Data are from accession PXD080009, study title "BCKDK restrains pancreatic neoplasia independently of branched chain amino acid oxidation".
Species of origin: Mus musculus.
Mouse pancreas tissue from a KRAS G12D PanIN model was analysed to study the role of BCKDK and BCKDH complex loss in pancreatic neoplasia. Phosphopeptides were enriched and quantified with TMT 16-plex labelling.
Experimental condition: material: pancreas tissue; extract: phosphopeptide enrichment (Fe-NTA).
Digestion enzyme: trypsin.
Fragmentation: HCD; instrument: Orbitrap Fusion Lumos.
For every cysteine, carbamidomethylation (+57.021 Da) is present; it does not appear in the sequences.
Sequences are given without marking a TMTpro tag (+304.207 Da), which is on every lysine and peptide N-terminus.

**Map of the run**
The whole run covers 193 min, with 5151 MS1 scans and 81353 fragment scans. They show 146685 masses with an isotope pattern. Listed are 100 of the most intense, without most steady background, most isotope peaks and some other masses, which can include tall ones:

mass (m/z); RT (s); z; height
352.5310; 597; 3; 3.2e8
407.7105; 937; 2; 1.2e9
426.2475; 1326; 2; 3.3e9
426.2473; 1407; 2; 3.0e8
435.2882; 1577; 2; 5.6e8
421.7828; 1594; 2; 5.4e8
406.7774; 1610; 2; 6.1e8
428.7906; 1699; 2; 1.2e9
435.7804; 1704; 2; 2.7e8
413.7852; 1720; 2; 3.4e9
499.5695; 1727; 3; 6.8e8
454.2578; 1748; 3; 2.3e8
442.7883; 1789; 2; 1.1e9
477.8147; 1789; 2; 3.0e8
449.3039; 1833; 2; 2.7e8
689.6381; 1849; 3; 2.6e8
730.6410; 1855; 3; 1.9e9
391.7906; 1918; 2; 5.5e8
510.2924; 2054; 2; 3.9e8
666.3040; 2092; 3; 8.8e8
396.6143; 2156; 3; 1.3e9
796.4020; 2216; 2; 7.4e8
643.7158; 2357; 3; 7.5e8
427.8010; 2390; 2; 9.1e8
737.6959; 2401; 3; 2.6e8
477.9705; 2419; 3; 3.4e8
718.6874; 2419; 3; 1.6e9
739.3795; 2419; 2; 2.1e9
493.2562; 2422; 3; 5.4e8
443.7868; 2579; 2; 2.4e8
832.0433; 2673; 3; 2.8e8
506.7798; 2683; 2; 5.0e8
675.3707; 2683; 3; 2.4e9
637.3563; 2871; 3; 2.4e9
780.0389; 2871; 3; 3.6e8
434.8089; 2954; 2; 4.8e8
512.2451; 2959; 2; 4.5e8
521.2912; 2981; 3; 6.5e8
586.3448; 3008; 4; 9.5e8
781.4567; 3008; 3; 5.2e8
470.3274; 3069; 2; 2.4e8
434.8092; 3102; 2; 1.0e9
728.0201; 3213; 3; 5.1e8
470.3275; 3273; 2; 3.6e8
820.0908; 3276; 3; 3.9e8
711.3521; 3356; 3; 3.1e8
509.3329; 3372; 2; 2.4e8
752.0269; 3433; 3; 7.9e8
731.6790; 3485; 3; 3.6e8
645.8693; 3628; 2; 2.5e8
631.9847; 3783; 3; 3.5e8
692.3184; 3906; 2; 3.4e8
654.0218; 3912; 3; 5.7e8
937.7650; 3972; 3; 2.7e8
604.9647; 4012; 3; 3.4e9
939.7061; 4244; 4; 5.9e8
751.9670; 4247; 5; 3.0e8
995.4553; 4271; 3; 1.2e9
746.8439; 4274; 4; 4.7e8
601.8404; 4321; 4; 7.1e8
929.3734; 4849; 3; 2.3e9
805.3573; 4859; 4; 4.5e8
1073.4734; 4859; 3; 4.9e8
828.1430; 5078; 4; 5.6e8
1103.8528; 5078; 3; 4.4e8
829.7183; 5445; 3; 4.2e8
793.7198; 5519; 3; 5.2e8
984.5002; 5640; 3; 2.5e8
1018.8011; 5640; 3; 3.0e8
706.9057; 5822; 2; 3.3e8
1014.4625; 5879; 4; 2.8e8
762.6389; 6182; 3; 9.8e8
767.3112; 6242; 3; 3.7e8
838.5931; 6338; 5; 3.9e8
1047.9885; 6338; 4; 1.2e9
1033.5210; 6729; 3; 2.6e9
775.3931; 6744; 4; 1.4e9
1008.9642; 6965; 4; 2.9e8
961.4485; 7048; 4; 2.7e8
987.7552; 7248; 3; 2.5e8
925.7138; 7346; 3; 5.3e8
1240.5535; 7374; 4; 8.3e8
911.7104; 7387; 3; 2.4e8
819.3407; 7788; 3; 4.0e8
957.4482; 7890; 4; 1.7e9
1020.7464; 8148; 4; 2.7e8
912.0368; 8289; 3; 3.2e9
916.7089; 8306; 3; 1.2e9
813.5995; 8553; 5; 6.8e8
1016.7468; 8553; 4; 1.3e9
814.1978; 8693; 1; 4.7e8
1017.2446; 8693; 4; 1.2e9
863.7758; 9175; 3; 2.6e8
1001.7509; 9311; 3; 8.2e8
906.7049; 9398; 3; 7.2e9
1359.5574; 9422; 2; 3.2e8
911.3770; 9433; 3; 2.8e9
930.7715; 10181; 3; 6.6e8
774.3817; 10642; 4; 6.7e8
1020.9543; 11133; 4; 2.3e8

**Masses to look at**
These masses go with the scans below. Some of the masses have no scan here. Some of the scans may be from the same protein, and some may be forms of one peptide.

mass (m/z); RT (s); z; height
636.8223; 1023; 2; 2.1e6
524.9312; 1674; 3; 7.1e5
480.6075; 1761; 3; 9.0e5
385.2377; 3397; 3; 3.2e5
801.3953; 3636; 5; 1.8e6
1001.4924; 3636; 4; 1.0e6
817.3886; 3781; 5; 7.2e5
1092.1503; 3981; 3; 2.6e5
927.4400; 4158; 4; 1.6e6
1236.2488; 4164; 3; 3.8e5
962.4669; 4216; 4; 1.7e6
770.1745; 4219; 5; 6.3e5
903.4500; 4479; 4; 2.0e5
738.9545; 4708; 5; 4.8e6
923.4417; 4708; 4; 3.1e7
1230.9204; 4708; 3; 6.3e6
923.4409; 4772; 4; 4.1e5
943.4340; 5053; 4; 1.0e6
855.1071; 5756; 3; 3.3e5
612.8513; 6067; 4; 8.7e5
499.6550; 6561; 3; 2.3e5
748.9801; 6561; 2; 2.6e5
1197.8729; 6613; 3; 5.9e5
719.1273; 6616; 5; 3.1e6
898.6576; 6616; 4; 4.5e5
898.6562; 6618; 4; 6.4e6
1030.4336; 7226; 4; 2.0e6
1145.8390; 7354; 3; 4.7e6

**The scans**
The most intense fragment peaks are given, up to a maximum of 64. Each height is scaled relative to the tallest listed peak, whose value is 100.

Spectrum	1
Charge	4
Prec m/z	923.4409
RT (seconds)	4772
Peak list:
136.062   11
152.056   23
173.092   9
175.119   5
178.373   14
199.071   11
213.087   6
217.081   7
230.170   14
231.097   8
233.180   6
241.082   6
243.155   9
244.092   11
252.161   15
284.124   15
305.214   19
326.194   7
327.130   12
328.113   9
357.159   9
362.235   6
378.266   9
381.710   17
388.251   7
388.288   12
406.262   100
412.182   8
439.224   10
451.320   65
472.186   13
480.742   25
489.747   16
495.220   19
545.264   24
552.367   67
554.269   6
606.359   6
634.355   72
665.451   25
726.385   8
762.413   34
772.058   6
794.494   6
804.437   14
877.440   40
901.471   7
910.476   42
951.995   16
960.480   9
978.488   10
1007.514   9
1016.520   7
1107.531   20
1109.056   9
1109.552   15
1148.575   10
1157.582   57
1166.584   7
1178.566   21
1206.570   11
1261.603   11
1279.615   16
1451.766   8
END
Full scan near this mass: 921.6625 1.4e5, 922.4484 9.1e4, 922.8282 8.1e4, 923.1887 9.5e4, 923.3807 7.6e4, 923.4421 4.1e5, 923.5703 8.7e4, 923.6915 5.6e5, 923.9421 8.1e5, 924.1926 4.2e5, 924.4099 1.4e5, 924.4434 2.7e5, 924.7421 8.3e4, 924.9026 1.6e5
Interpreted peaks:
* 451.320 = y1
* 552.367 = y2
* 665.451 = y3
* 794.494 = y4
* 1451.766 = y12
* 726.385 = y12++
* 804.437 = y13++
* 910.476 = y15++
* 1206.570 = y20++
* 406.262 = b1
* 634.355 = b3
* 762.413 = b4
* 877.440 = b5
* 978.488 = b6
* 1107.531 = b7
* 1178.566 = b8
* 1279.615 = b9
* 901.471 = y15-H2O++
* 951.995 = y16-H3PO4++
* 1109.056 = y19-H3PO4++
* 1157.582 = y20-H3PO4++
* 960.480 = b6-H2O
* 1261.603 = b9-H2O
* 378.266 = a1
* 606.359 = a3
* 173.092 = int. AT
* 199.071 = int. DT-H2O
* 213.087 = int. PD
* 217.081 = int. DT
* 231.097 = int. TE
* 244.092 = int. QD
* 284.124 = int. PGE
* 357.159 = int. PMQ
* 412.182 = int. PGEQ
* 472.186 = int. PMQD
* 305.214 = whole tag
* 1109.552 = y19-H3PO4++ isotope
First choice: TPMQDTEATPGEQT[+79.9663]PDRPQSGSGGSELTK
Posterior probability: 98%
Alternative assignments: none in contention

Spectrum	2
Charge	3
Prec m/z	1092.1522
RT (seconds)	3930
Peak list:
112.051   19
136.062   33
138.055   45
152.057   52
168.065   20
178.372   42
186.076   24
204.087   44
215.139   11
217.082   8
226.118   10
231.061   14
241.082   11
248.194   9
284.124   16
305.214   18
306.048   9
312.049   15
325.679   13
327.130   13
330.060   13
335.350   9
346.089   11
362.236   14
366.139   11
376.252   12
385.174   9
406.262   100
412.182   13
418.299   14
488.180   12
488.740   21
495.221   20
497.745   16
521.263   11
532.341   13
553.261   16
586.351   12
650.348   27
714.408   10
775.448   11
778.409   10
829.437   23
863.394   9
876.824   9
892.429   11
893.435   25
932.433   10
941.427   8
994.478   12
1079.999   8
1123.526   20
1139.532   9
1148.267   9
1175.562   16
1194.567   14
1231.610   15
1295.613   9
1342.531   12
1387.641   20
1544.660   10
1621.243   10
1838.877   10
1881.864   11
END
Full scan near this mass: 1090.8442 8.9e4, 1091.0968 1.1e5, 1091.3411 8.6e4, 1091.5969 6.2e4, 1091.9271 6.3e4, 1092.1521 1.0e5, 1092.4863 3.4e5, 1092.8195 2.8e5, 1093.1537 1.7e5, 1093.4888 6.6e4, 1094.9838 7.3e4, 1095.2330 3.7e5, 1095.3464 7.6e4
Interpreted peaks:
* 1175.562 = y12
* 1387.641 = y14
* 406.262 = b1
* 650.348 = b3
* 778.409 = b4
* 893.435 = b5
* 994.478 = b6
* 1123.526 = b7
* 1194.567 = b8
* 1295.613 = b9
* 215.139 = y2-H2O
* 1881.864 = y19-H3PO4
* 941.427 = y19-H3PO4++
* 586.351 = b3-CH4SO
* 714.408 = b4-CH4SO
* 829.437 = b5-CH4SO
* 1231.610 = b9-CH4SO
* 284.124 = int. PGE
* 385.174 = int. TPGE
* 412.182 = int. PGEQ
* 488.180 = int. PM[+15.9949]QD
* 305.214 = whole tag
First choice: TPM[+15.9949]QDTEATPGEQT[+79.9663]PDRPQSGSGGSELT
Posterior probability: 55%
Alternative assignments: TP[+15.9949]MQDTEATPGEQT[+79.9663]PDRPQSGSGGSELT 35%
Too few site-determining ions to place the modification firmly.

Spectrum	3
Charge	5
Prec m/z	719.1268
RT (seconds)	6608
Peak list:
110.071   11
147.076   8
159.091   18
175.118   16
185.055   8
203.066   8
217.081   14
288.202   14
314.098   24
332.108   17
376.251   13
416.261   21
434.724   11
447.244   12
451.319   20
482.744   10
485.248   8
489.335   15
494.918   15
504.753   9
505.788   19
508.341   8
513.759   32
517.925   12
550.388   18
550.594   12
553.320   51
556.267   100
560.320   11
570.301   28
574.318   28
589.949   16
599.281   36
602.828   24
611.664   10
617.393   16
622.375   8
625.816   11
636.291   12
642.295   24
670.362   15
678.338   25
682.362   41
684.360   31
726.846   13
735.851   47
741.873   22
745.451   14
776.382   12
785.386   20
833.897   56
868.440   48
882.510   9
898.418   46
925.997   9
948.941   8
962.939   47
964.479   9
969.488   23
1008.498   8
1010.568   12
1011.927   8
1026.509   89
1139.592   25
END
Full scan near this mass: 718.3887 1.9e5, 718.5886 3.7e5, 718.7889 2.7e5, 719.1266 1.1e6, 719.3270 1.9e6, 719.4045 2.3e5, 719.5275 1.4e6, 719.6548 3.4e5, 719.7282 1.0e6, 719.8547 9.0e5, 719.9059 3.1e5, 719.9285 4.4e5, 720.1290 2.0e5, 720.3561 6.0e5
Interpreted peaks:
* 175.118 = y1
* 288.202 = y2
* 416.261 = y3
* 553.320 = y4
* 682.362 = y5
* 868.440 = y6
* 434.724 = y6++
* 969.488 = y7
* 485.248 = y7++
* 1026.509 = y8
* 513.759 = y8++
* 1139.592 = y9
* 570.301 = y9++
* 678.338 = y11++
* 735.851 = y12++
* 785.386 = y13++
* 376.251 = b1
* 489.335 = b2
* 617.393 = b3
* 745.451 = b4
* 882.510 = b5
* 1010.568 = b6
* 505.788 = b6++
* 574.318 = b7++
* 602.828 = b8++
* 684.360 = b9++
* 741.873 = b10++
* 494.918 = b10+++
* 1011.927 = b14++
* 1008.498 = y8-H2O
* 504.753 = y8-H2O++
* 625.816 = y10-H2O++
* 726.846 = y12-H2O++
* 776.382 = b11-H3PO4++
* 833.897 = b12-H3PO4++
* 898.418 = b13-H3PO4++
* 962.939 = b14-H3PO4++
* 185.055 = int. DS-H2O
* 203.066 = int. DS
* 217.081 = int. SE
* 314.098 = int. DSE-H2O
* 332.108 = int. DSE
* 110.071 = immonium H
* 159.091 = immonium W
First choice: ALQQHQHGYDS[+79.9663]DEEVDSELGTWEHQLR
Posterior probability: 99%
Alternative assignments: none in contention

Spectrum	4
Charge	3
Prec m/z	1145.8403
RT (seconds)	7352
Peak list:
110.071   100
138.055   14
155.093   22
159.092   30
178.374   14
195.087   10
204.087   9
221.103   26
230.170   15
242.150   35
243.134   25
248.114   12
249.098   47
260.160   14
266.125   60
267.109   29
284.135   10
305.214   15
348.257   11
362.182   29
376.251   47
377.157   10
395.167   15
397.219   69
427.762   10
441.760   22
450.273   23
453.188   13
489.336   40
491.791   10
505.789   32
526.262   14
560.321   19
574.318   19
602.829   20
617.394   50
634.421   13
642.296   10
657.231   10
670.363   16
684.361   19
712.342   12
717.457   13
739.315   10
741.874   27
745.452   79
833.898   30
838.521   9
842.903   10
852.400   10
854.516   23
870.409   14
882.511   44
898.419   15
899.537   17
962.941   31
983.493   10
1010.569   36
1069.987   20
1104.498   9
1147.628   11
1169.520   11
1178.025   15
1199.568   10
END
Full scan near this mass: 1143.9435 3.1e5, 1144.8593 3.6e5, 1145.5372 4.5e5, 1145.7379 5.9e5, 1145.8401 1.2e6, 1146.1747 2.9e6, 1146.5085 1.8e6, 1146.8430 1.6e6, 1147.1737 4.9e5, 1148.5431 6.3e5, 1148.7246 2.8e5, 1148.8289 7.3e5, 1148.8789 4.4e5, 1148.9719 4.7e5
Against scan 3, the neutral mass is about 156.10 Da lighter. The peaks in common include that scan's b4, b5, b6, b6++, b7++, b8++, b9++ and b10++. Shifted by that mass: scan 3's y3 to 260.160 (y2 here), y4 to 397.219 (y3 here), y5 to 526.262 (y4 here), y6 to 712.342 (y5 here), y8 to 870.409 (y7 here).
Interpreted peaks:
* 260.160 = y2
* 397.219 = y3
* 526.262 = y4
* 712.342 = y5
* 870.409 = y7
* 983.493 = y8
* 1199.568 = y10
* 376.251 = b1
* 489.336 = b2
* 617.394 = b3
* 745.452 = b4
* 882.511 = b5
* 441.760 = b5++
* 1010.569 = b6
* 505.789 = b6++
* 1147.628 = b7
* 574.318 = b7++
* 602.829 = b8++
* 684.361 = b9++
* 741.874 = b10++
* 242.150 = y2-H2O
* 243.134 = y2-NH3
* 852.400 = y7-H2O
* 833.898 = b12-H3PO4++
* 898.419 = b13-H3PO4++
* 962.941 = b14-H3PO4++
* 1069.987 = b16-H3PO4++
* 1178.025 = b18-H3PO4++
* 348.257 = a1
* 717.457 = a4
* 854.516 = a5
* 195.087 = int. HG
* 249.098 = int. EH-H2O
* 266.125 = int. QH
* 267.109 = int. EH
* 377.157 = int. EHQ-H2O
* 395.167 = int. EHQ
* 453.188 = int. WEH
* 110.071 = immonium H
* 159.092 = immonium W
* 305.214 = whole tag
First choice: ALQQHQHGYDS[+79.9663]DEEVDSELGTWEHQL
Posterior probability: 99%
Alternative assignments: none in contention

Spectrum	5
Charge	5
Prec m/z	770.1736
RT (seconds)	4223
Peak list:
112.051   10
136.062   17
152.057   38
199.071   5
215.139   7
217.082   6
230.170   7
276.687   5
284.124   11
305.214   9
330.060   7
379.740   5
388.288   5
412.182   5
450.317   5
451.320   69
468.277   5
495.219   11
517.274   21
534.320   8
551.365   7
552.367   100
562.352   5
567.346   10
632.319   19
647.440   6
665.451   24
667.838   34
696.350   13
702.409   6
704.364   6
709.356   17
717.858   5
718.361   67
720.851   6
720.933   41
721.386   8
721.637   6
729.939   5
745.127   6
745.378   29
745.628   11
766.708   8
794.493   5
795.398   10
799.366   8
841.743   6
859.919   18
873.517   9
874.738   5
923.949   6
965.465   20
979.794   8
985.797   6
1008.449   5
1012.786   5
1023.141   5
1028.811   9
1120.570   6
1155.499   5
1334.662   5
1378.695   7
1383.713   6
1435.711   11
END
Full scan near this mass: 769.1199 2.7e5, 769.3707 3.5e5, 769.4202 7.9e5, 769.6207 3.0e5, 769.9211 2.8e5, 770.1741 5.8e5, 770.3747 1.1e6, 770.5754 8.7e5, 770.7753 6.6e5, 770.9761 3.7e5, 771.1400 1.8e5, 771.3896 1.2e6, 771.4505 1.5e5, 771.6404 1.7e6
Relative to scan 1, the neutral mass is about 156.10 Da heavier. The peaks in common include that scan's y1, y2, y3 and y4. Shifted by that mass: scan 1's b8 to 1334.662 (b9 here), b9 to 1435.711 (b10 here).
Interpreted peaks:
* 451.320 = y1
* 552.367 = y2
* 276.687 = y2++
* 665.451 = y3
* 794.493 = y4
* 517.274 = b6++
* 632.319 = b8++
* 1334.662 = b9
* 667.838 = b9++
* 1435.711 = b10
* 718.361 = b10++
* 795.398 = b12++
* 859.919 = b13++
* 923.949 = b14++
* 799.366 = b18+++
* 647.440 = y3-H2O
* 709.356 = b10-H2O++
* 965.465 = b15-H3PO4++
* 199.071 = int. DT-H2O
* 215.139 = int. LT
* 217.082 = int. DT
* 284.124 = int. PGE
* 412.182 = int. PGEQ
* 305.214 = whole tag
First choice: RTPMQDTEATPGEQT[+79.9663]PDRPQSGSGGSELTK
Posterior probability: 75%
Alternative assignments: RTPMQDTEATPGEQTPDRPQSGSGGS[+79.9663]ELTK 5%
Too few site-determining ions to place the modification firmly.

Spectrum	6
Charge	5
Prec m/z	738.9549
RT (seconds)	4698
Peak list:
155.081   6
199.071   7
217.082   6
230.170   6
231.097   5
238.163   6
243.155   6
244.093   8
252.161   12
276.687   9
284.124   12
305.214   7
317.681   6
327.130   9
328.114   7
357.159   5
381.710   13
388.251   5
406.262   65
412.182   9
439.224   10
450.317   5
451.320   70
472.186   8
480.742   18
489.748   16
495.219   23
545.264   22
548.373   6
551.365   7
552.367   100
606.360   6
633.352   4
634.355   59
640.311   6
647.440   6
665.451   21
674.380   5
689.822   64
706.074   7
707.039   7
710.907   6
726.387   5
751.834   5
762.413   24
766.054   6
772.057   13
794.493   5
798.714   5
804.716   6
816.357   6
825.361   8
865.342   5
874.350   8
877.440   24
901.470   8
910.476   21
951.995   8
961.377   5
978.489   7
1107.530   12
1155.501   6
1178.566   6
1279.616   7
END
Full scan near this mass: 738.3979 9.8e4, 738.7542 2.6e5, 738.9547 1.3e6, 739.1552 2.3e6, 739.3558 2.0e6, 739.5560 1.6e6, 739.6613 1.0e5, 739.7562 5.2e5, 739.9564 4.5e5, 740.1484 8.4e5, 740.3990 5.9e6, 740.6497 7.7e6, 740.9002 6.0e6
The same neutral mass as scan 1, in a different charge state. The peaks in common include that scan's b8, b9, y1, y2, y3, y4, y12++ and y15++.
Interpreted peaks:
* 451.320 = y1
* 552.367 = y2
* 276.687 = y2++
* 665.451 = y3
* 794.493 = y4
* 726.387 = y12++
* 910.476 = y15++
* 804.716 = y20+++
* 406.262 = b1
* 634.355 = b3
* 762.413 = b4
* 877.440 = b5
* 978.489 = b6
* 1107.530 = b7
* 1178.566 = b8
* 1279.616 = b9
* 647.440 = y3-H2O
* 901.470 = y15-H2O++
* 951.995 = y16-H3PO4++
* 606.360 = a3
* 155.081 = int. PG
* 199.071 = int. DT-H2O
* 217.082 = int. DT
* 231.097 = int. TE
* 244.093 = int. QD
* 284.124 = int. PGE
* 357.159 = int. PMQ
* 412.182 = int. PGEQ
* 472.186 = int. PMQD
* 305.214 = whole tag
First choice: TPMQDTEATPGEQT[+79.9663]PDRPQSGSGGSELTK
Posterior probability: 85%
Alternative assignments: none in contention

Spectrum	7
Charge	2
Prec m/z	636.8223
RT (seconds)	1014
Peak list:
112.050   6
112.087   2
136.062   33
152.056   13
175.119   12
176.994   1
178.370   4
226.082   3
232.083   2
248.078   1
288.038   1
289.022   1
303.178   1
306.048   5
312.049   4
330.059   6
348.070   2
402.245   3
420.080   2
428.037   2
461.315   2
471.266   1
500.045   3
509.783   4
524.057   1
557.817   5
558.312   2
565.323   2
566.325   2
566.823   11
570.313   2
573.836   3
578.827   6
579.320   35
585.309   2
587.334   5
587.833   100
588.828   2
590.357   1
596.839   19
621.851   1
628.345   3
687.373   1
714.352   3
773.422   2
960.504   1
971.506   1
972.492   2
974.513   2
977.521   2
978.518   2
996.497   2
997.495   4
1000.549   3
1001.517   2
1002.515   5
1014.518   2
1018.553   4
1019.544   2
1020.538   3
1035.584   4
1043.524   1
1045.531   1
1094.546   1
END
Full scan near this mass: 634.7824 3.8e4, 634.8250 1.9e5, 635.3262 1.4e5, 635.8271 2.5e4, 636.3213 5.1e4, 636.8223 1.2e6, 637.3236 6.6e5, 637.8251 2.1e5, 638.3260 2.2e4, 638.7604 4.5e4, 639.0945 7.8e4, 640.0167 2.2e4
Interpreted peaks:
* 175.119 = y1
* 303.178 = y2
* 402.245 = y3
* 461.315 = b1
* 590.357 = b2
* 471.266 = y4-H3PO4
* 585.309 = y5-H3PO4
* 714.352 = y6-H3PO4
* 687.373 = b3-NH3
* 773.422 = b4-H3PO4
* 1000.549 = b6-H3PO4
* 587.833 = precursor-H3PO4++
* 112.087 = immonium R-NH3
First choice: RENS[+79.9663]VQR
Posterior probability: 99%
Alternative assignments: none in contention

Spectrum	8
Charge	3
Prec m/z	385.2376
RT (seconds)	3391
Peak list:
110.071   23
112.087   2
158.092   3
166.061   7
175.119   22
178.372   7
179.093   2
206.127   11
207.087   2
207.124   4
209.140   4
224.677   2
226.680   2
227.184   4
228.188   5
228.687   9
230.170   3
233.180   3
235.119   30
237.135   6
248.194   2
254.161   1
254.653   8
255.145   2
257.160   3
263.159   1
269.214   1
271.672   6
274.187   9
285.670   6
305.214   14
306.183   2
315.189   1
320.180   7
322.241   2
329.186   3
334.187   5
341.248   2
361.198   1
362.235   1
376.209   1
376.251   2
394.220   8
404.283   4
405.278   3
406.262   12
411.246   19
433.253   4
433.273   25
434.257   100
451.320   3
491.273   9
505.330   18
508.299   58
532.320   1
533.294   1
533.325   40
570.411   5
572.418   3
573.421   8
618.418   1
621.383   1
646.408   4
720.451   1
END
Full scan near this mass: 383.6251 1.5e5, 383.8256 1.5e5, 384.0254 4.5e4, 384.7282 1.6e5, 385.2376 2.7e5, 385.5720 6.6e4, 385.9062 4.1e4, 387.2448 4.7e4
Interpreted peaks:
* 175.119 = y1
* 274.187 = y2
* 411.246 = y3
* 206.127 = y3++
* 508.299 = y4
* 254.653 = y4++
* 621.383 = y5
* 720.451 = y6
* 434.257 = b1
* 533.325 = b2
* 646.408 = b3
* 158.092 = y1-NH3
* 257.160 = y2-NH3
* 394.220 = y3-NH3
* 491.273 = y4-NH3
* 406.262 = a1
* 505.330 = a2
* 618.418 = a3
* 207.124 = int. PH-CO
* 209.140 = int. HV-CO
* 235.119 = int. PH
* 237.135 = int. HV
* 334.187 = int. PHV
* 110.071 = immonium H
* 112.087 = immonium R-NH3
* 305.214 = whole tag
First choice: EVIPHVR
Posterior probability: 99%
Alternative assignments: none in contention

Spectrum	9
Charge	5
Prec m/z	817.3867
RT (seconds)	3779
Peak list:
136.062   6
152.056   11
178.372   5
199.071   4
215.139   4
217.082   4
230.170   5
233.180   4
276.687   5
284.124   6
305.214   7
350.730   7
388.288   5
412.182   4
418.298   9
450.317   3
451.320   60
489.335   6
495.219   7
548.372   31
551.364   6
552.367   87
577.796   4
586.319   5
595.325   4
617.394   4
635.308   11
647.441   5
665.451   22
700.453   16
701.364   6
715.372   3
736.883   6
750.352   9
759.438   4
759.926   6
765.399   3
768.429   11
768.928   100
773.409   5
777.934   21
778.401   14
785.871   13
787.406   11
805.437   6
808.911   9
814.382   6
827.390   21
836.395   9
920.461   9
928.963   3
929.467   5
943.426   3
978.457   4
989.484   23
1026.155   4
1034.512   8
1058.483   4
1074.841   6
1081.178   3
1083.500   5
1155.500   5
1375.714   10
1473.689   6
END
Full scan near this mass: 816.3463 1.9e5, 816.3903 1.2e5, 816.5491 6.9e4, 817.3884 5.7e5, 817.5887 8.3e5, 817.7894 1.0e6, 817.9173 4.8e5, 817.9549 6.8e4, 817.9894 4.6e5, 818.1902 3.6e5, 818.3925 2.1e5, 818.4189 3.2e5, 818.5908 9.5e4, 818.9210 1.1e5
Compared with scan 6, the neutral mass is about 392.16 Da heavier. Shared peaks include that scan's y1, y2, y2++ and y3.
Interpreted peaks:
* 451.320 = y1
* 552.367 = y2
* 276.687 = y2++
* 665.451 = y3
* 577.796 = b6++
* 635.308 = b7++
* 750.352 = b9++
* 785.871 = b10++
* 836.395 = b11++
* 647.441 = y3-H2O
* 700.453 = b3-H3PO4
* 350.730 = b3-H3PO4++
* 586.319 = b7-H3PO4++
* 701.364 = b9-H3PO4++
* 736.883 = b10-H3PO4++
* 787.406 = b11-H3PO4++
* 827.390 = b11-H2O++
* 928.963 = b14-H3PO4++
* 1083.500 = b16-H3PO4++
* 199.071 = int. DT-H2O
* 215.139 = int. LT
* 217.082 = int. DT
* 284.124 = int. PGE
* 412.182 = int. PGEQ
* 305.214 = whole tag
* 929.467 = b14-H3PO4++ isotope
First choice: RRT[+79.9663]PMQDTEATPGEQT[+79.9663]PDRPQSGSGGSELTK
Posterior probability: 70%
Alternative assignments: RRT[+79.9663]PMQDTEATPGEQTPDRPQSGSGGS[+79.9663]ELTK 5%; RRT[+79.9663]PMQDTEATPGEQTPDRPQS[+79.9663]GSGGSELTK 5%; RRT[+79.9663]PMQDTEATPGEQTPDRPQSGS[+79.9663]GGSELTK 5%
Too few site-determining ions to place the modification firmly.

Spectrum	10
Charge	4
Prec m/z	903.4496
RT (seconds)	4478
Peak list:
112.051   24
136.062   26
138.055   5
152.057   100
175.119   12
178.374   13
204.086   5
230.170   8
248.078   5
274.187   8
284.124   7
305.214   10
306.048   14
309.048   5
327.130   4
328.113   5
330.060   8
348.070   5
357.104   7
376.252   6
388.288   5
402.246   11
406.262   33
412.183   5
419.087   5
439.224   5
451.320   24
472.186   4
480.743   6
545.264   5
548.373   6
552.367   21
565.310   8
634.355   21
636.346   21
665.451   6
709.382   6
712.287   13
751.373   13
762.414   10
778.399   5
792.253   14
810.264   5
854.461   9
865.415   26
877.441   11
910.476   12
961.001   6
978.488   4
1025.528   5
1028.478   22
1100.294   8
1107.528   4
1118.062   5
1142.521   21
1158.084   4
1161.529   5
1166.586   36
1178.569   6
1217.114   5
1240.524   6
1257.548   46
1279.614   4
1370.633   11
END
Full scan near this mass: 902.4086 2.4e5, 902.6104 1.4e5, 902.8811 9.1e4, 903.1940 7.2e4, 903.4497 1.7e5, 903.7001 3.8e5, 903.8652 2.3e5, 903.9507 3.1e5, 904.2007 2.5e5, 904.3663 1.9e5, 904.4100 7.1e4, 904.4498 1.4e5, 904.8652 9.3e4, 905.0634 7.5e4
Compared with scan 1, this peptide measures about 79.97 Da lighter. Shared peaks include that scan's b6, b7, b8, b9, y1, y2, y3 and y15++. Shifted by that mass, divided by the ion's charge: scan 1's y20++ to 1166.586.
Interpreted peaks:
* 451.320 = y1
* 552.367 = y2
* 665.451 = y3
* 910.476 = y15++
* 961.001 = y16++
* 1118.062 = y19++
* 1166.586 = y20++
* 1217.114 = y21++
* 406.262 = b1
* 634.355 = b3
* 762.414 = b4
* 877.441 = b5
* 978.488 = b6
* 1107.528 = b7
* 1178.569 = b8
* 1279.614 = b9
* 1158.084 = y20-NH3++
* 284.124 = int. PGE
* 412.183 = int. PGEQ
* 472.186 = int. PMQD
* 305.214 = whole tag
First choice: TPMQDTEATPGEQTPDRPQSGSGGSELTK
Posterior probability: 99%
Alternative assignments: none in contention

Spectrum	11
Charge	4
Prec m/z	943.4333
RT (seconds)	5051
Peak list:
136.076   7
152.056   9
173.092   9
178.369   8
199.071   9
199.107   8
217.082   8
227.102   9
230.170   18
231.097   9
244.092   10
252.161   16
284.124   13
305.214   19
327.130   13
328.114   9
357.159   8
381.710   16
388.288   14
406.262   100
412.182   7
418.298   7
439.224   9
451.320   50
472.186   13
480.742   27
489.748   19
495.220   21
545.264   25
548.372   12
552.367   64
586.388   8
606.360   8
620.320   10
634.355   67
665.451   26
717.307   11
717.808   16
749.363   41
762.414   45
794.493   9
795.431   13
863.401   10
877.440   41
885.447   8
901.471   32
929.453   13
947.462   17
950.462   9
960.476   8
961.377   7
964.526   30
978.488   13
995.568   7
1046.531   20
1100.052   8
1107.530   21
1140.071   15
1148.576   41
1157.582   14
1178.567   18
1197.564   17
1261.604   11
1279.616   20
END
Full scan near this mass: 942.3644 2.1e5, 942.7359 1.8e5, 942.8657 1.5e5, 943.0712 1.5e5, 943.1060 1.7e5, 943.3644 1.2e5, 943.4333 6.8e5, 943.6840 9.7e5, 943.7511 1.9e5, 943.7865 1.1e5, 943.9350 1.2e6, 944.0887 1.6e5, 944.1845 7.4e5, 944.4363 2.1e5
Compared with scan 6, the neutral mass is about 79.97 Da heavier. Shared peaks include scan 6's b6, b7, b8, b9, y1, y2, y3 and y4. Shifted by that mass, divided by the ion's charge: that scan's y15++ to 950.462.
Interpreted peaks:
* 451.320 = y1
* 552.367 = y2
* 665.451 = y3
* 794.493 = y4
* 995.568 = y7
* 950.462 = y15++
* 406.262 = b1
* 634.355 = b3
* 762.414 = b4
* 877.440 = b5
* 978.488 = b6
* 1107.530 = b7
* 1178.567 = b8
* 1279.616 = b9
* 795.431 = y13-H3PO4++
* 901.471 = y15-H3PO4++
* 1197.564 = y20-H3PO4++
* 960.476 = b6-H2O
* 1261.604 = b9-H2O
* 606.360 = a3
* 173.092 = int. AT
* 199.071 = int. DT-H2O
* 199.107 = int. TP
* 217.082 = int. DT
* 231.097 = int. TE
* 244.092 = int. QD
* 284.124 = int. PGE
* 357.159 = int. PMQ
* 412.182 = int. PGEQ
* 472.186 = int. PMQD
* 305.214 = whole tag
First choice: TPMQDTEATPGEQT[+79.9663]PDRPQS[+79.9663]GSGGSELTK
Posterior probability: 50%
Alternative assignments: TPMQDTEATPGEQT[+79.9663]PDRPQSGS[+79.9663]GGSELTK 40%
Too few site-determining ions to place the modification firmly.

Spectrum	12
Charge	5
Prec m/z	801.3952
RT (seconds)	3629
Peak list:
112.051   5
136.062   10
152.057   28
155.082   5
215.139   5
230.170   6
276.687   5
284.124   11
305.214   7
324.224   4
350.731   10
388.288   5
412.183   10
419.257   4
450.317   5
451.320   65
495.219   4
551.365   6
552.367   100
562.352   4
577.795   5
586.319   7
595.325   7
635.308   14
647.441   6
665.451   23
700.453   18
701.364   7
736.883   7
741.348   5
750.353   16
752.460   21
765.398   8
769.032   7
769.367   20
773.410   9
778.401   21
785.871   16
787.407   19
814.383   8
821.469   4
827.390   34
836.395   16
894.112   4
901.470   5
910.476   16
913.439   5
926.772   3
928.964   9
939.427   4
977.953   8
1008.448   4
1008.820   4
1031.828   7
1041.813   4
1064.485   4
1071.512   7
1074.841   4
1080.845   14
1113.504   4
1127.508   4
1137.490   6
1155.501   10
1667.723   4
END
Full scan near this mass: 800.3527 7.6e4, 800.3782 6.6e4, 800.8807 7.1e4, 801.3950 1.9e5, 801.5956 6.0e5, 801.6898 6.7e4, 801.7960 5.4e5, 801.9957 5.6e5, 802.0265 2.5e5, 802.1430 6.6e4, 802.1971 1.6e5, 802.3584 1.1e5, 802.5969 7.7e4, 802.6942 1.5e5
Against scan 6, the neutral mass is about 312.20 Da heavier. The peaks in common include that scan's y1, y2, y2++, y3 and y15++.
Interpreted peaks:
* 451.320 = y1
* 552.367 = y2
* 276.687 = y2++
* 665.451 = y3
* 910.476 = y15++
* 577.795 = b6++
* 635.308 = b7++
* 750.353 = b9++
* 785.871 = b10++
* 836.395 = b11++
* 913.439 = b13++
* 977.953 = b14++
* 1113.504 = b28+++
* 647.441 = y3-H2O
* 324.224 = y3-H2O++
* 901.470 = y15-H2O++
* 700.453 = b3-H3PO4
* 350.731 = b3-H3PO4++
* 586.319 = b7-H3PO4++
* 701.364 = b9-H3PO4++
* 741.348 = b9-H2O++
* 736.883 = b10-H3PO4++
* 787.407 = b11-H3PO4++
* 827.390 = b11-H2O++
* 928.964 = b14-H3PO4++
* 155.082 = int. PG
* 215.139 = int. LT
* 284.124 = int. PGE
* 412.183 = int. PGEQ
* 305.214 = whole tag
First choice: RRT[+79.9663]PMQDTEATPGEQTPDRPQSGSGGSELTK
Posterior probability: 90%
Alternative assignments: none in contention

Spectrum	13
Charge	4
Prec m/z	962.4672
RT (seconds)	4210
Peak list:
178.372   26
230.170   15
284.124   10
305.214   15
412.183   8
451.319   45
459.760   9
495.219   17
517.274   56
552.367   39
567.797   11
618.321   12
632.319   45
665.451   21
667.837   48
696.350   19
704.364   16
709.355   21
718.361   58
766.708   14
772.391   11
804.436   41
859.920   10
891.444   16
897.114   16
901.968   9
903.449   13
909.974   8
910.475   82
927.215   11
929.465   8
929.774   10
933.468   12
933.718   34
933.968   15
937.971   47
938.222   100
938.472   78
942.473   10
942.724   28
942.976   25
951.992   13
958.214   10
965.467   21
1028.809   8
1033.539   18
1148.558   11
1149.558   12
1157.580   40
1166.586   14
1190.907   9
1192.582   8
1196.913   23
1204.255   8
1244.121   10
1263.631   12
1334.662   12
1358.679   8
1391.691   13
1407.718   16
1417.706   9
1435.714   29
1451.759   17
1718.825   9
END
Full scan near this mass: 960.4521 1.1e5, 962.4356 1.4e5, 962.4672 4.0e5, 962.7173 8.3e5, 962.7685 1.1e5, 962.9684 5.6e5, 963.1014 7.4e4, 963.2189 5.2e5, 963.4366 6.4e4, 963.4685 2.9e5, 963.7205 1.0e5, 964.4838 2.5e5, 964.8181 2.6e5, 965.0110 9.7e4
Compared with scan 12, the neutral mass is about 156.10 Da lighter. The peaks in common include that scan's y1, y2, y3 and y15++.
Interpreted peaks:
* 451.319 = y1
* 552.367 = y2
* 665.451 = y3
* 1451.759 = y12
* 804.436 = y13++
* 910.475 = y15++
* 459.760 = b5++
* 1033.539 = b6
* 517.274 = b6++
* 567.797 = b7++
* 1263.631 = b8
* 632.319 = b8++
* 1334.662 = b9
* 667.837 = b9++
* 1435.714 = b10
* 718.361 = b10++
* 1718.825 = b13
* 859.920 = b13++
* 901.968 = y15-NH3++
* 951.992 = y16-H3PO4++
* 1157.580 = y20-H3PO4++
* 1358.679 = y24-H3PO4++
* 1417.706 = b10-H2O
* 709.355 = b10-H2O++
* 965.467 = b15-H3PO4++
* 1149.558 = b18-H3PO4++
* 1407.718 = a10
* 937.971 = precursor-H3PO4++++
* 958.214 = precursor-NH3++++
* 284.124 = int. PGE
* 412.183 = int. PGEQ
* 305.214 = whole tag
* 938.222 = precursor-H3PO4++++ isotope
* 938.472 = precursor-H3PO4++++ 2nd isotope
First choice: RTPMQDTEATPGEQT[+79.9663]PDRPQSGSGGSELTK
Posterior probability: 90%
Alternative assignments: none in contention

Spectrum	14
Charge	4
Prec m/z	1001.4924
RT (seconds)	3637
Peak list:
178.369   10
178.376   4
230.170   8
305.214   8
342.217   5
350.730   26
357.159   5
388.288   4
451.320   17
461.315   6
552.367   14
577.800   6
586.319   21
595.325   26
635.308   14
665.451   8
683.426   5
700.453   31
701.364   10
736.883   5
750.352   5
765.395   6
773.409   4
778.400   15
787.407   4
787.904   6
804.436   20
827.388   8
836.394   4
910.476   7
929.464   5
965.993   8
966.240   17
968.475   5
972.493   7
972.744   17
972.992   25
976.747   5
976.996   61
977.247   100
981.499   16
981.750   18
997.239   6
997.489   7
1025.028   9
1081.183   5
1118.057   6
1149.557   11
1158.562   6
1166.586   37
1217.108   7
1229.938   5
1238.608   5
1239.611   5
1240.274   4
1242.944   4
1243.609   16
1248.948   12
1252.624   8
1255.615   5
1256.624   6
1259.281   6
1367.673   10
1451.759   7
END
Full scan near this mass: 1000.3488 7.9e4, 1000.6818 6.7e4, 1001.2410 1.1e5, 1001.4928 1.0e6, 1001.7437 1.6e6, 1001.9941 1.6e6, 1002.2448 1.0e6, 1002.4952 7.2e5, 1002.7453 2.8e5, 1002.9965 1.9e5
The same neutral mass as scan 12, at another charge and at about the same time. The peaks in common include that scan's b7++, b9++, b11++, y1, y2, y3 and y15++.
Interpreted peaks:
* 451.320 = y1
* 552.367 = y2
* 665.451 = y3
* 1451.759 = y12
* 804.436 = y13++
* 910.476 = y15++
* 1025.028 = y17++
* 1118.057 = y19++
* 1166.586 = y20++
* 1217.108 = y21++
* 1252.624 = y22++
* 1367.673 = y24++
* 461.315 = b1
* 635.308 = b7++
* 750.352 = b9++
* 836.394 = b11++
* 700.453 = b3-H3PO4
* 350.730 = b3-H3PO4++
* 586.319 = b7-H3PO4++
* 701.364 = b9-H3PO4++
* 736.883 = b10-H3PO4++
* 787.407 = b11-H3PO4++
* 827.388 = b11-H2O++
* 1149.557 = b18-H3PO4++
* 976.996 = precursor-H3PO4++++
* 997.239 = precursor-NH3++++
* 357.159 = int. PMQ
* 305.214 = whole tag
* 787.904 = b11-H3PO4++ isotope
* 977.247 = precursor-H3PO4++++ isotope
* 997.489 = precursor-NH3++++ isotope
First choice: RRT[+79.9663]PMQDTEATPGEQTPDRPQSGSGGSELTK
Posterior probability: 99%
Alternative assignments: none in contention

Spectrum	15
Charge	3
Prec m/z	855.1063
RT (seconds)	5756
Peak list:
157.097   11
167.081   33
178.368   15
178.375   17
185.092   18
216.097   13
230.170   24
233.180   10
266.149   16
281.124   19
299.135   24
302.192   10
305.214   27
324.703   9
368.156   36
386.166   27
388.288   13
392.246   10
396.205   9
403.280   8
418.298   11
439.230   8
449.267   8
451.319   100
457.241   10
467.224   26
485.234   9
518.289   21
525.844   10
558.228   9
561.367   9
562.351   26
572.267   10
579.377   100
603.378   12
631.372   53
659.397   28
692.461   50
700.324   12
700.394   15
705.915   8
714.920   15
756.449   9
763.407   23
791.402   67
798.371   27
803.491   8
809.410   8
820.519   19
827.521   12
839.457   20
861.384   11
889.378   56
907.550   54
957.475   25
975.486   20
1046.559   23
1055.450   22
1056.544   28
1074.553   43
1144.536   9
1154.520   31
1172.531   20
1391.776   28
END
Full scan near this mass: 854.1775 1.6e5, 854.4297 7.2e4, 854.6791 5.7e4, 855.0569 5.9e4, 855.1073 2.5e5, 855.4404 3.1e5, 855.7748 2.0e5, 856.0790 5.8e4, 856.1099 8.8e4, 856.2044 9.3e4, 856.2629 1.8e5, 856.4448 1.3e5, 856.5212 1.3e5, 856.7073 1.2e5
Interpreted peaks:
* 451.319 = y1
* 579.377 = y2
* 692.461 = y3
* 820.519 = y4
* 907.550 = y5
* 1391.776 = y10
* 392.246 = b1
* 449.267 = b2
* 889.378 = b5
* 1172.531 = b8
* 561.367 = y2-H2O
* 562.351 = y2-NH3
* 803.491 = y4-NH3
* 518.289 = b3-H3PO4
* 631.372 = b4-H3PO4
* 791.402 = b5-H3PO4
* 975.486 = b7-H3PO4
* 1055.450 = b7-H2O
* 1074.553 = b8-H3PO4
* 1154.520 = b8-H2O
* 861.384 = a5
* 1144.536 = a8
* 157.097 = int. PS-CO
* 167.081 = int. PS-H2O
* 185.092 = int. PS
* 216.097 = int. SQ
* 281.124 = int. PSN-H2O
* 299.135 = int. PSN
* 386.166 = int. PSNS
* 457.241 = int. SQLQ
* 485.234 = int. PSNSV
* 572.267 = int. PSNSVS
* 305.214 = whole tag
First choice: SGS[+79.9663]LCPSVPSNSVSQLQK
Posterior probability: 99%
Alternative assignments: none in contention

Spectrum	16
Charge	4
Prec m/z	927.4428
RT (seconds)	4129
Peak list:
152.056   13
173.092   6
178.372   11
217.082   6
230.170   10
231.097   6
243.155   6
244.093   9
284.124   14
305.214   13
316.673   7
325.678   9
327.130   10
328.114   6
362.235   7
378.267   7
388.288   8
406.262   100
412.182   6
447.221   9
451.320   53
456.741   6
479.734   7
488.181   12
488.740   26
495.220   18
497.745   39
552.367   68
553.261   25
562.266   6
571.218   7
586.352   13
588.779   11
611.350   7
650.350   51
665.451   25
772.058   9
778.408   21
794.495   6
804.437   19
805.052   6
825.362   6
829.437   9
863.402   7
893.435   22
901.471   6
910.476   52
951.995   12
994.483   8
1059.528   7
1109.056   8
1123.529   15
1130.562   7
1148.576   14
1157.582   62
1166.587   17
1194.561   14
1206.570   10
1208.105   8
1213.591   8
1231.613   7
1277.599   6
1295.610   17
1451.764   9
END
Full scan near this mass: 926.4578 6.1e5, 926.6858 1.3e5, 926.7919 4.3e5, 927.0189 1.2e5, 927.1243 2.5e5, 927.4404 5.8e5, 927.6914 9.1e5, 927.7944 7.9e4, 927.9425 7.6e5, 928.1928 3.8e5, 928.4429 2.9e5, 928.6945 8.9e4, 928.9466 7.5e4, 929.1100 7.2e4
Relative to scan 6, this peptide measures about 16.00 Da heavier. Recurring here: scan 6's b1, y1, y2, y3, y4 and y15++. Moved by the same mass: scan 6's b3 to 650.350, b4 to 778.408, b5 to 893.435, b6 to 994.483, b7 to 1123.529.
Interpreted peaks:
* 451.320 = y1
* 552.367 = y2
* 665.451 = y3
* 794.495 = y4
* 1451.764 = y12
* 804.437 = y13++
* 910.476 = y15++
* 1206.570 = y20++
* 406.262 = b1
* 650.350 = b3
* 778.408 = b4
* 893.435 = b5
* 994.483 = b6
* 1123.529 = b7
* 1194.561 = b8
* 1295.610 = b9
* 901.471 = y15-H2O++
* 951.995 = y16-H3PO4++
* 1109.056 = y19-H3PO4++
* 1157.582 = y20-H3PO4++
* 1208.105 = y21-H3PO4++
* 586.352 = b3-CH4SO
* 829.437 = b5-CH4SO
* 1059.528 = b7-CH4SO
* 1130.562 = b8-CH4SO
* 1231.613 = b9-CH4SO
* 1277.599 = b9-H2O
* 378.267 = a1
* 173.092 = int. AT
* 217.082 = int. DT
* 231.097 = int. TE
* 244.093 = int. QD
* 284.124 = int. PGE
* 412.182 = int. PGEQ
* 488.181 = int. PM[+15.9949]QD
* 305.214 = whole tag
First choice: TPM[+15.9949]QDTEATPGEQT[+79.9663]PDRPQSGSGGSELTK
Posterior probability: 98%
Alternative assignments: none in contention

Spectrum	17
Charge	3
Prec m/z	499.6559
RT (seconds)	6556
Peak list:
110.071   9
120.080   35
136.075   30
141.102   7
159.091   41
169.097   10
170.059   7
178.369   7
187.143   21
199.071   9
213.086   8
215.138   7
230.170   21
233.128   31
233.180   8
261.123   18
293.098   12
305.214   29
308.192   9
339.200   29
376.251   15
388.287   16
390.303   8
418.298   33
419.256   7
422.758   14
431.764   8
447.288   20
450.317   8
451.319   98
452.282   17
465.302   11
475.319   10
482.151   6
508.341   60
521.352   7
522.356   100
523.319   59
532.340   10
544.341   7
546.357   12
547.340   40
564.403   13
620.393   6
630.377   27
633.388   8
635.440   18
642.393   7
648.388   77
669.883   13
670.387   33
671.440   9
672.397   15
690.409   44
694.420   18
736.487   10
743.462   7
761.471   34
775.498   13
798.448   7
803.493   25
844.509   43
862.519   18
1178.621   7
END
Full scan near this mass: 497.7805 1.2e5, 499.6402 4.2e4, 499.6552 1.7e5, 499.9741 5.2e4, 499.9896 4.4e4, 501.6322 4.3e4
Interpreted peaks:
* 451.319 = y1
* 522.356 = y2
* 635.440 = y3
* 736.487 = y4
* 418.298 = b1
* 547.340 = b2
* 648.388 = b3
* 761.471 = b4
* 862.519 = b5
* 630.377 = b3-H2O
* 743.462 = b4-H2O
* 844.509 = b5-H2O
* 390.303 = a1
* 620.393 = a3
* 305.214 = whole tag
First choice: IETLTLAK
Posterior probability: 99%
Alternative assignments: none in contention

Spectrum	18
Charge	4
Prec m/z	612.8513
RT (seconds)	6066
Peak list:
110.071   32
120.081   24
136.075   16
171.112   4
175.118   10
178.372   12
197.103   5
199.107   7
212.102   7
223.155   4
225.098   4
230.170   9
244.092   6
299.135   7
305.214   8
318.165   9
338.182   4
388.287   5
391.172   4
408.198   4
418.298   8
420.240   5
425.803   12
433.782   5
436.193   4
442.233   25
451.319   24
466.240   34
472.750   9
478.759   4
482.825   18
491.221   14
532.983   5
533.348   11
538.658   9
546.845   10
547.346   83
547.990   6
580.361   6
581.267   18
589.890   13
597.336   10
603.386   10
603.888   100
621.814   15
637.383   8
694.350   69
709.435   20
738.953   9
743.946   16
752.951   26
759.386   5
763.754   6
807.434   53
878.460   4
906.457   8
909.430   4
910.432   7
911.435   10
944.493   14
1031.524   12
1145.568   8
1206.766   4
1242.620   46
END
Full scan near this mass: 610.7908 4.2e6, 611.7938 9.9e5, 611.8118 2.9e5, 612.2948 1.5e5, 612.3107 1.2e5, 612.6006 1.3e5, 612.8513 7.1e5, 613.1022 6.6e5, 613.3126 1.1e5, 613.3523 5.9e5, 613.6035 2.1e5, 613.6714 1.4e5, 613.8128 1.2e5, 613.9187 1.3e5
Interpreted peaks:
* 175.118 = y1
* 338.182 = y2
* 466.240 = y3
* 581.267 = y4
* 694.350 = y5
* 807.434 = y6
* 944.493 = y7
* 472.750 = y7++
* 1031.524 = y8
* 1145.568 = y9
* 1242.620 = y10
* 621.814 = y10++
* 418.298 = b1
* 425.803 = b2++
* 482.825 = b3++
* 547.346 = b4++
* 1206.766 = b5
* 603.888 = b5++
* 709.435 = b7++
* 752.951 = b8++
* 547.990 = b9+++
* 743.946 = b8-H2O++
* 197.103 = int. SH-CO
* 212.102 = int. PN
* 225.098 = int. SH
* 244.092 = int. NE
* 299.135 = int. PNS
* 436.193 = int. PNSH
* 110.071 = immonium H
* 136.075 = immonium Y
* 305.214 = whole tag
First choice: LKNEIPNSHILDQYR
Posterior probability: 99%
Alternative assignments: none in contention

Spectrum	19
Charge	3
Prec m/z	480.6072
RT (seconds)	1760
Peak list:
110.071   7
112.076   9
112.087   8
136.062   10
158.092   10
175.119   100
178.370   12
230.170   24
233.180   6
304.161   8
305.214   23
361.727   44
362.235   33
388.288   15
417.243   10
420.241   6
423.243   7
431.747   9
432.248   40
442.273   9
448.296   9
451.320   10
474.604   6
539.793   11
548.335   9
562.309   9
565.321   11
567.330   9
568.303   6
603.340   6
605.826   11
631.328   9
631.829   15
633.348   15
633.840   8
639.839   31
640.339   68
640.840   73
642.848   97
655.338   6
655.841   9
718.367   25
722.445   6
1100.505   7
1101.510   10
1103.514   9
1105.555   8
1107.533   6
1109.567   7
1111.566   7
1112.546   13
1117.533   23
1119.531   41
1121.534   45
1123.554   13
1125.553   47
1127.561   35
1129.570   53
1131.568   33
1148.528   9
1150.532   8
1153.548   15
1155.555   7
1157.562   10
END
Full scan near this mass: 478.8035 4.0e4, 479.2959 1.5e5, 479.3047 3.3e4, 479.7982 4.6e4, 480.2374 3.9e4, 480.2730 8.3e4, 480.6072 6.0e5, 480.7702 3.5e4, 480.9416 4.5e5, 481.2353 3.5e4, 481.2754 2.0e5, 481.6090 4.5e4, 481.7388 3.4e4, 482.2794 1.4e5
Interpreted peaks:
* 175.119 = y1
* 722.445 = y3
* 361.727 = y3++
* 539.793 = y7++
* 362.235 = b1
* 603.340 = b4
* 718.367 = b5
* 633.348 = b7++
* 158.092 = y1-NH3
* 567.330 = b6-NH3++
* 474.604 = precursor-H2O+++
* 112.087 = immonium R-NH3
* 305.214 = whole tag
First choice: GPSGDKDR
Posterior probability: 95%
Alternative assignments: none in contention

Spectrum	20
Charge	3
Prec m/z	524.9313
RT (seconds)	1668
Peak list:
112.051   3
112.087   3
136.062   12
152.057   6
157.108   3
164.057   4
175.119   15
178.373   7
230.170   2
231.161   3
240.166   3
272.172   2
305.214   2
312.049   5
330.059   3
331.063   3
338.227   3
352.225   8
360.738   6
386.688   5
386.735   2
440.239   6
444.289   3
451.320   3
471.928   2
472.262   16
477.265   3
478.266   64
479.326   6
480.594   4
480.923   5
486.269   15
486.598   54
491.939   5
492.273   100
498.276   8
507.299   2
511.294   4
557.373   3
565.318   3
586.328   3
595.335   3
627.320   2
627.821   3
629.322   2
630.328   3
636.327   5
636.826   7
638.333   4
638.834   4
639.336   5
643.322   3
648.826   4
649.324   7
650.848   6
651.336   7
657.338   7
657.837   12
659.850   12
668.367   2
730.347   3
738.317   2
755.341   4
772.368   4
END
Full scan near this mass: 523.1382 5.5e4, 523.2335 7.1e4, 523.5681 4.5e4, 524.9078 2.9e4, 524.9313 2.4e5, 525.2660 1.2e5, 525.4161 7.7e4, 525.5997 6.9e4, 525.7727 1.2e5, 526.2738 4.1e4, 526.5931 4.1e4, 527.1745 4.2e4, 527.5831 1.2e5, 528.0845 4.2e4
Interpreted peaks:
* 175.119 = y1
* 231.161 = b1++
* 352.225 = b3++
* 157.108 = y1-H2O
* 772.368 = y6-H3PO4
* 386.688 = y6-H3PO4++
* 557.373 = b2-NH3
* 386.735 = b4-H3PO4++
* 586.328 = b7-H3PO4++
* 650.848 = b8-H3PO4++
* 492.273 = precursor-H3PO4+++
* 112.087 = immonium R-NH3
* 305.214 = whole tag
First choice: RLES[+79.9663]NERER
Posterior probability: 99%
Alternative assignments: none in contention

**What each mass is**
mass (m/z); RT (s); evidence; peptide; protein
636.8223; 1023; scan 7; RENS[+79.9663]VQR; Bhlha15
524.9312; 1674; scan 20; RLES[+79.9663]NERER; Bhlha15
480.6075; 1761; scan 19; GPSGDKDR; Cbs
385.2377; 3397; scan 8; EVIPHVR; Bhlha15
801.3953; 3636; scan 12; RRT[+79.9663]PMQDTEATPGEQTPDRPQSGSGGSELTK; Bhlha15
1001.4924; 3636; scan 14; RRT[+79.9663]PMQDTEATPGEQTPDRPQSGSGGSELTK; Bhlha15
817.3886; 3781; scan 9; RRT[+79.9663]PMQDTEATPGEQT[+79.9663]PDRPQSGSGGSELTK (site uncertain); Bhlha15
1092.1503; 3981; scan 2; TPM[+15.9949]QDTEATPGEQT[+79.9663]PDRPQSGSGGSELT (site uncertain); Bhlha15
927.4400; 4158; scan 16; TPM[+15.9949]QDTEATPGEQT[+79.9663]PDRPQSGSGGSELTK; Bhlha15
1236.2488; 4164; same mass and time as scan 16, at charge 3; TPM[+15.9949]QDTEATPGEQT[+79.9663]PDRPQSGSGGSELTK; Bhlha15
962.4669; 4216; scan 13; RTPMQDTEATPGEQT[+79.9663]PDRPQSGSGGSELTK; Bhlha15
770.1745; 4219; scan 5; RTPMQDTEATPGEQT[+79.9663]PDRPQSGSGGSELTK (uncertain); Bhlha15, if the peptide is right
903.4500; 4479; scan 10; TPMQDTEATPGEQTPDRPQSGSGGSELTK; Bhlha15
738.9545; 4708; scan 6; TPMQDTEATPGEQT[+79.9663]PDRPQSGSGGSELTK; Bhlha15
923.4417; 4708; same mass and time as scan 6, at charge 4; TPMQDTEATPGEQT[+79.9663]PDRPQSGSGGSELTK; Bhlha15
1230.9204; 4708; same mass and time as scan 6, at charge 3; TPMQDTEATPGEQT[+79.9663]PDRPQSGSGGSELTK; Bhlha15
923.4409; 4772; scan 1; TPMQDTEATPGEQT[+79.9663]PDRPQSGSGGSELTK; Bhlha15
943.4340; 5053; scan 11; TPMQDTEATPGEQT[+79.9663]PDRPQS[+79.9663]GSGGSELTK (site uncertain); Bhlha15
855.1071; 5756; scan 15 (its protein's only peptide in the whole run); SGS[+79.9663]LCPSVPSNSVSQLQK; Vill (rests on one peptide)
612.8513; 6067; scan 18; LKNEIPNSHILDQYR; Cbs
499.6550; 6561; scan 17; IETLTLAK; Bhlha15
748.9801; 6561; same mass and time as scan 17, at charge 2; IETLTLAK; Bhlha15
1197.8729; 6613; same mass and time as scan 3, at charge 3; ALQQHQHGYDS[+79.9663]DEEVDSELGTWEHQLR; Sugp1
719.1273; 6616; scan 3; ALQQHQHGYDS[+79.9663]DEEVDSELGTWEHQLR; Sugp1
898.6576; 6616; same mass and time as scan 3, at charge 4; ALQQHQHGYDS[+79.9663]DEEVDSELGTWEHQLR; Sugp1
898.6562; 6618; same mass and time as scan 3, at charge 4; ALQQHQHGYDS[+79.9663]DEEVDSELGTWEHQLR; Sugp1
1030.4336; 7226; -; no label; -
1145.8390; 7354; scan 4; ALQQHQHGYDS[+79.9663]DEEVDSELGTWEHQL; Sugp1

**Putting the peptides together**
- Scans 1, 2, 6, 7, 8, 9, 10, 11, 12, 13, 14, 16, 17 and 20: 8 peptides of Class A basic helix-loop-helix protein 15 (Bhlha15, Q9QYC3). These scans cover residues 10-40, 67-82, 97-103 and 111-118 of its 197 residues. Scan 5 may belong here too.
- Scans 3 and 4: 2 peptides of SURP and G-patch domain-containing protein 1 (Sugp1, Q8CH02). These scans cover residues 473-499 of its 643 residues.
- Scans 18 and 19: 2 peptides of Cystathionine beta-synthase (Cbs, Q91WT9). These scans cover residues 31-38 and 207-221 of its 561 residues.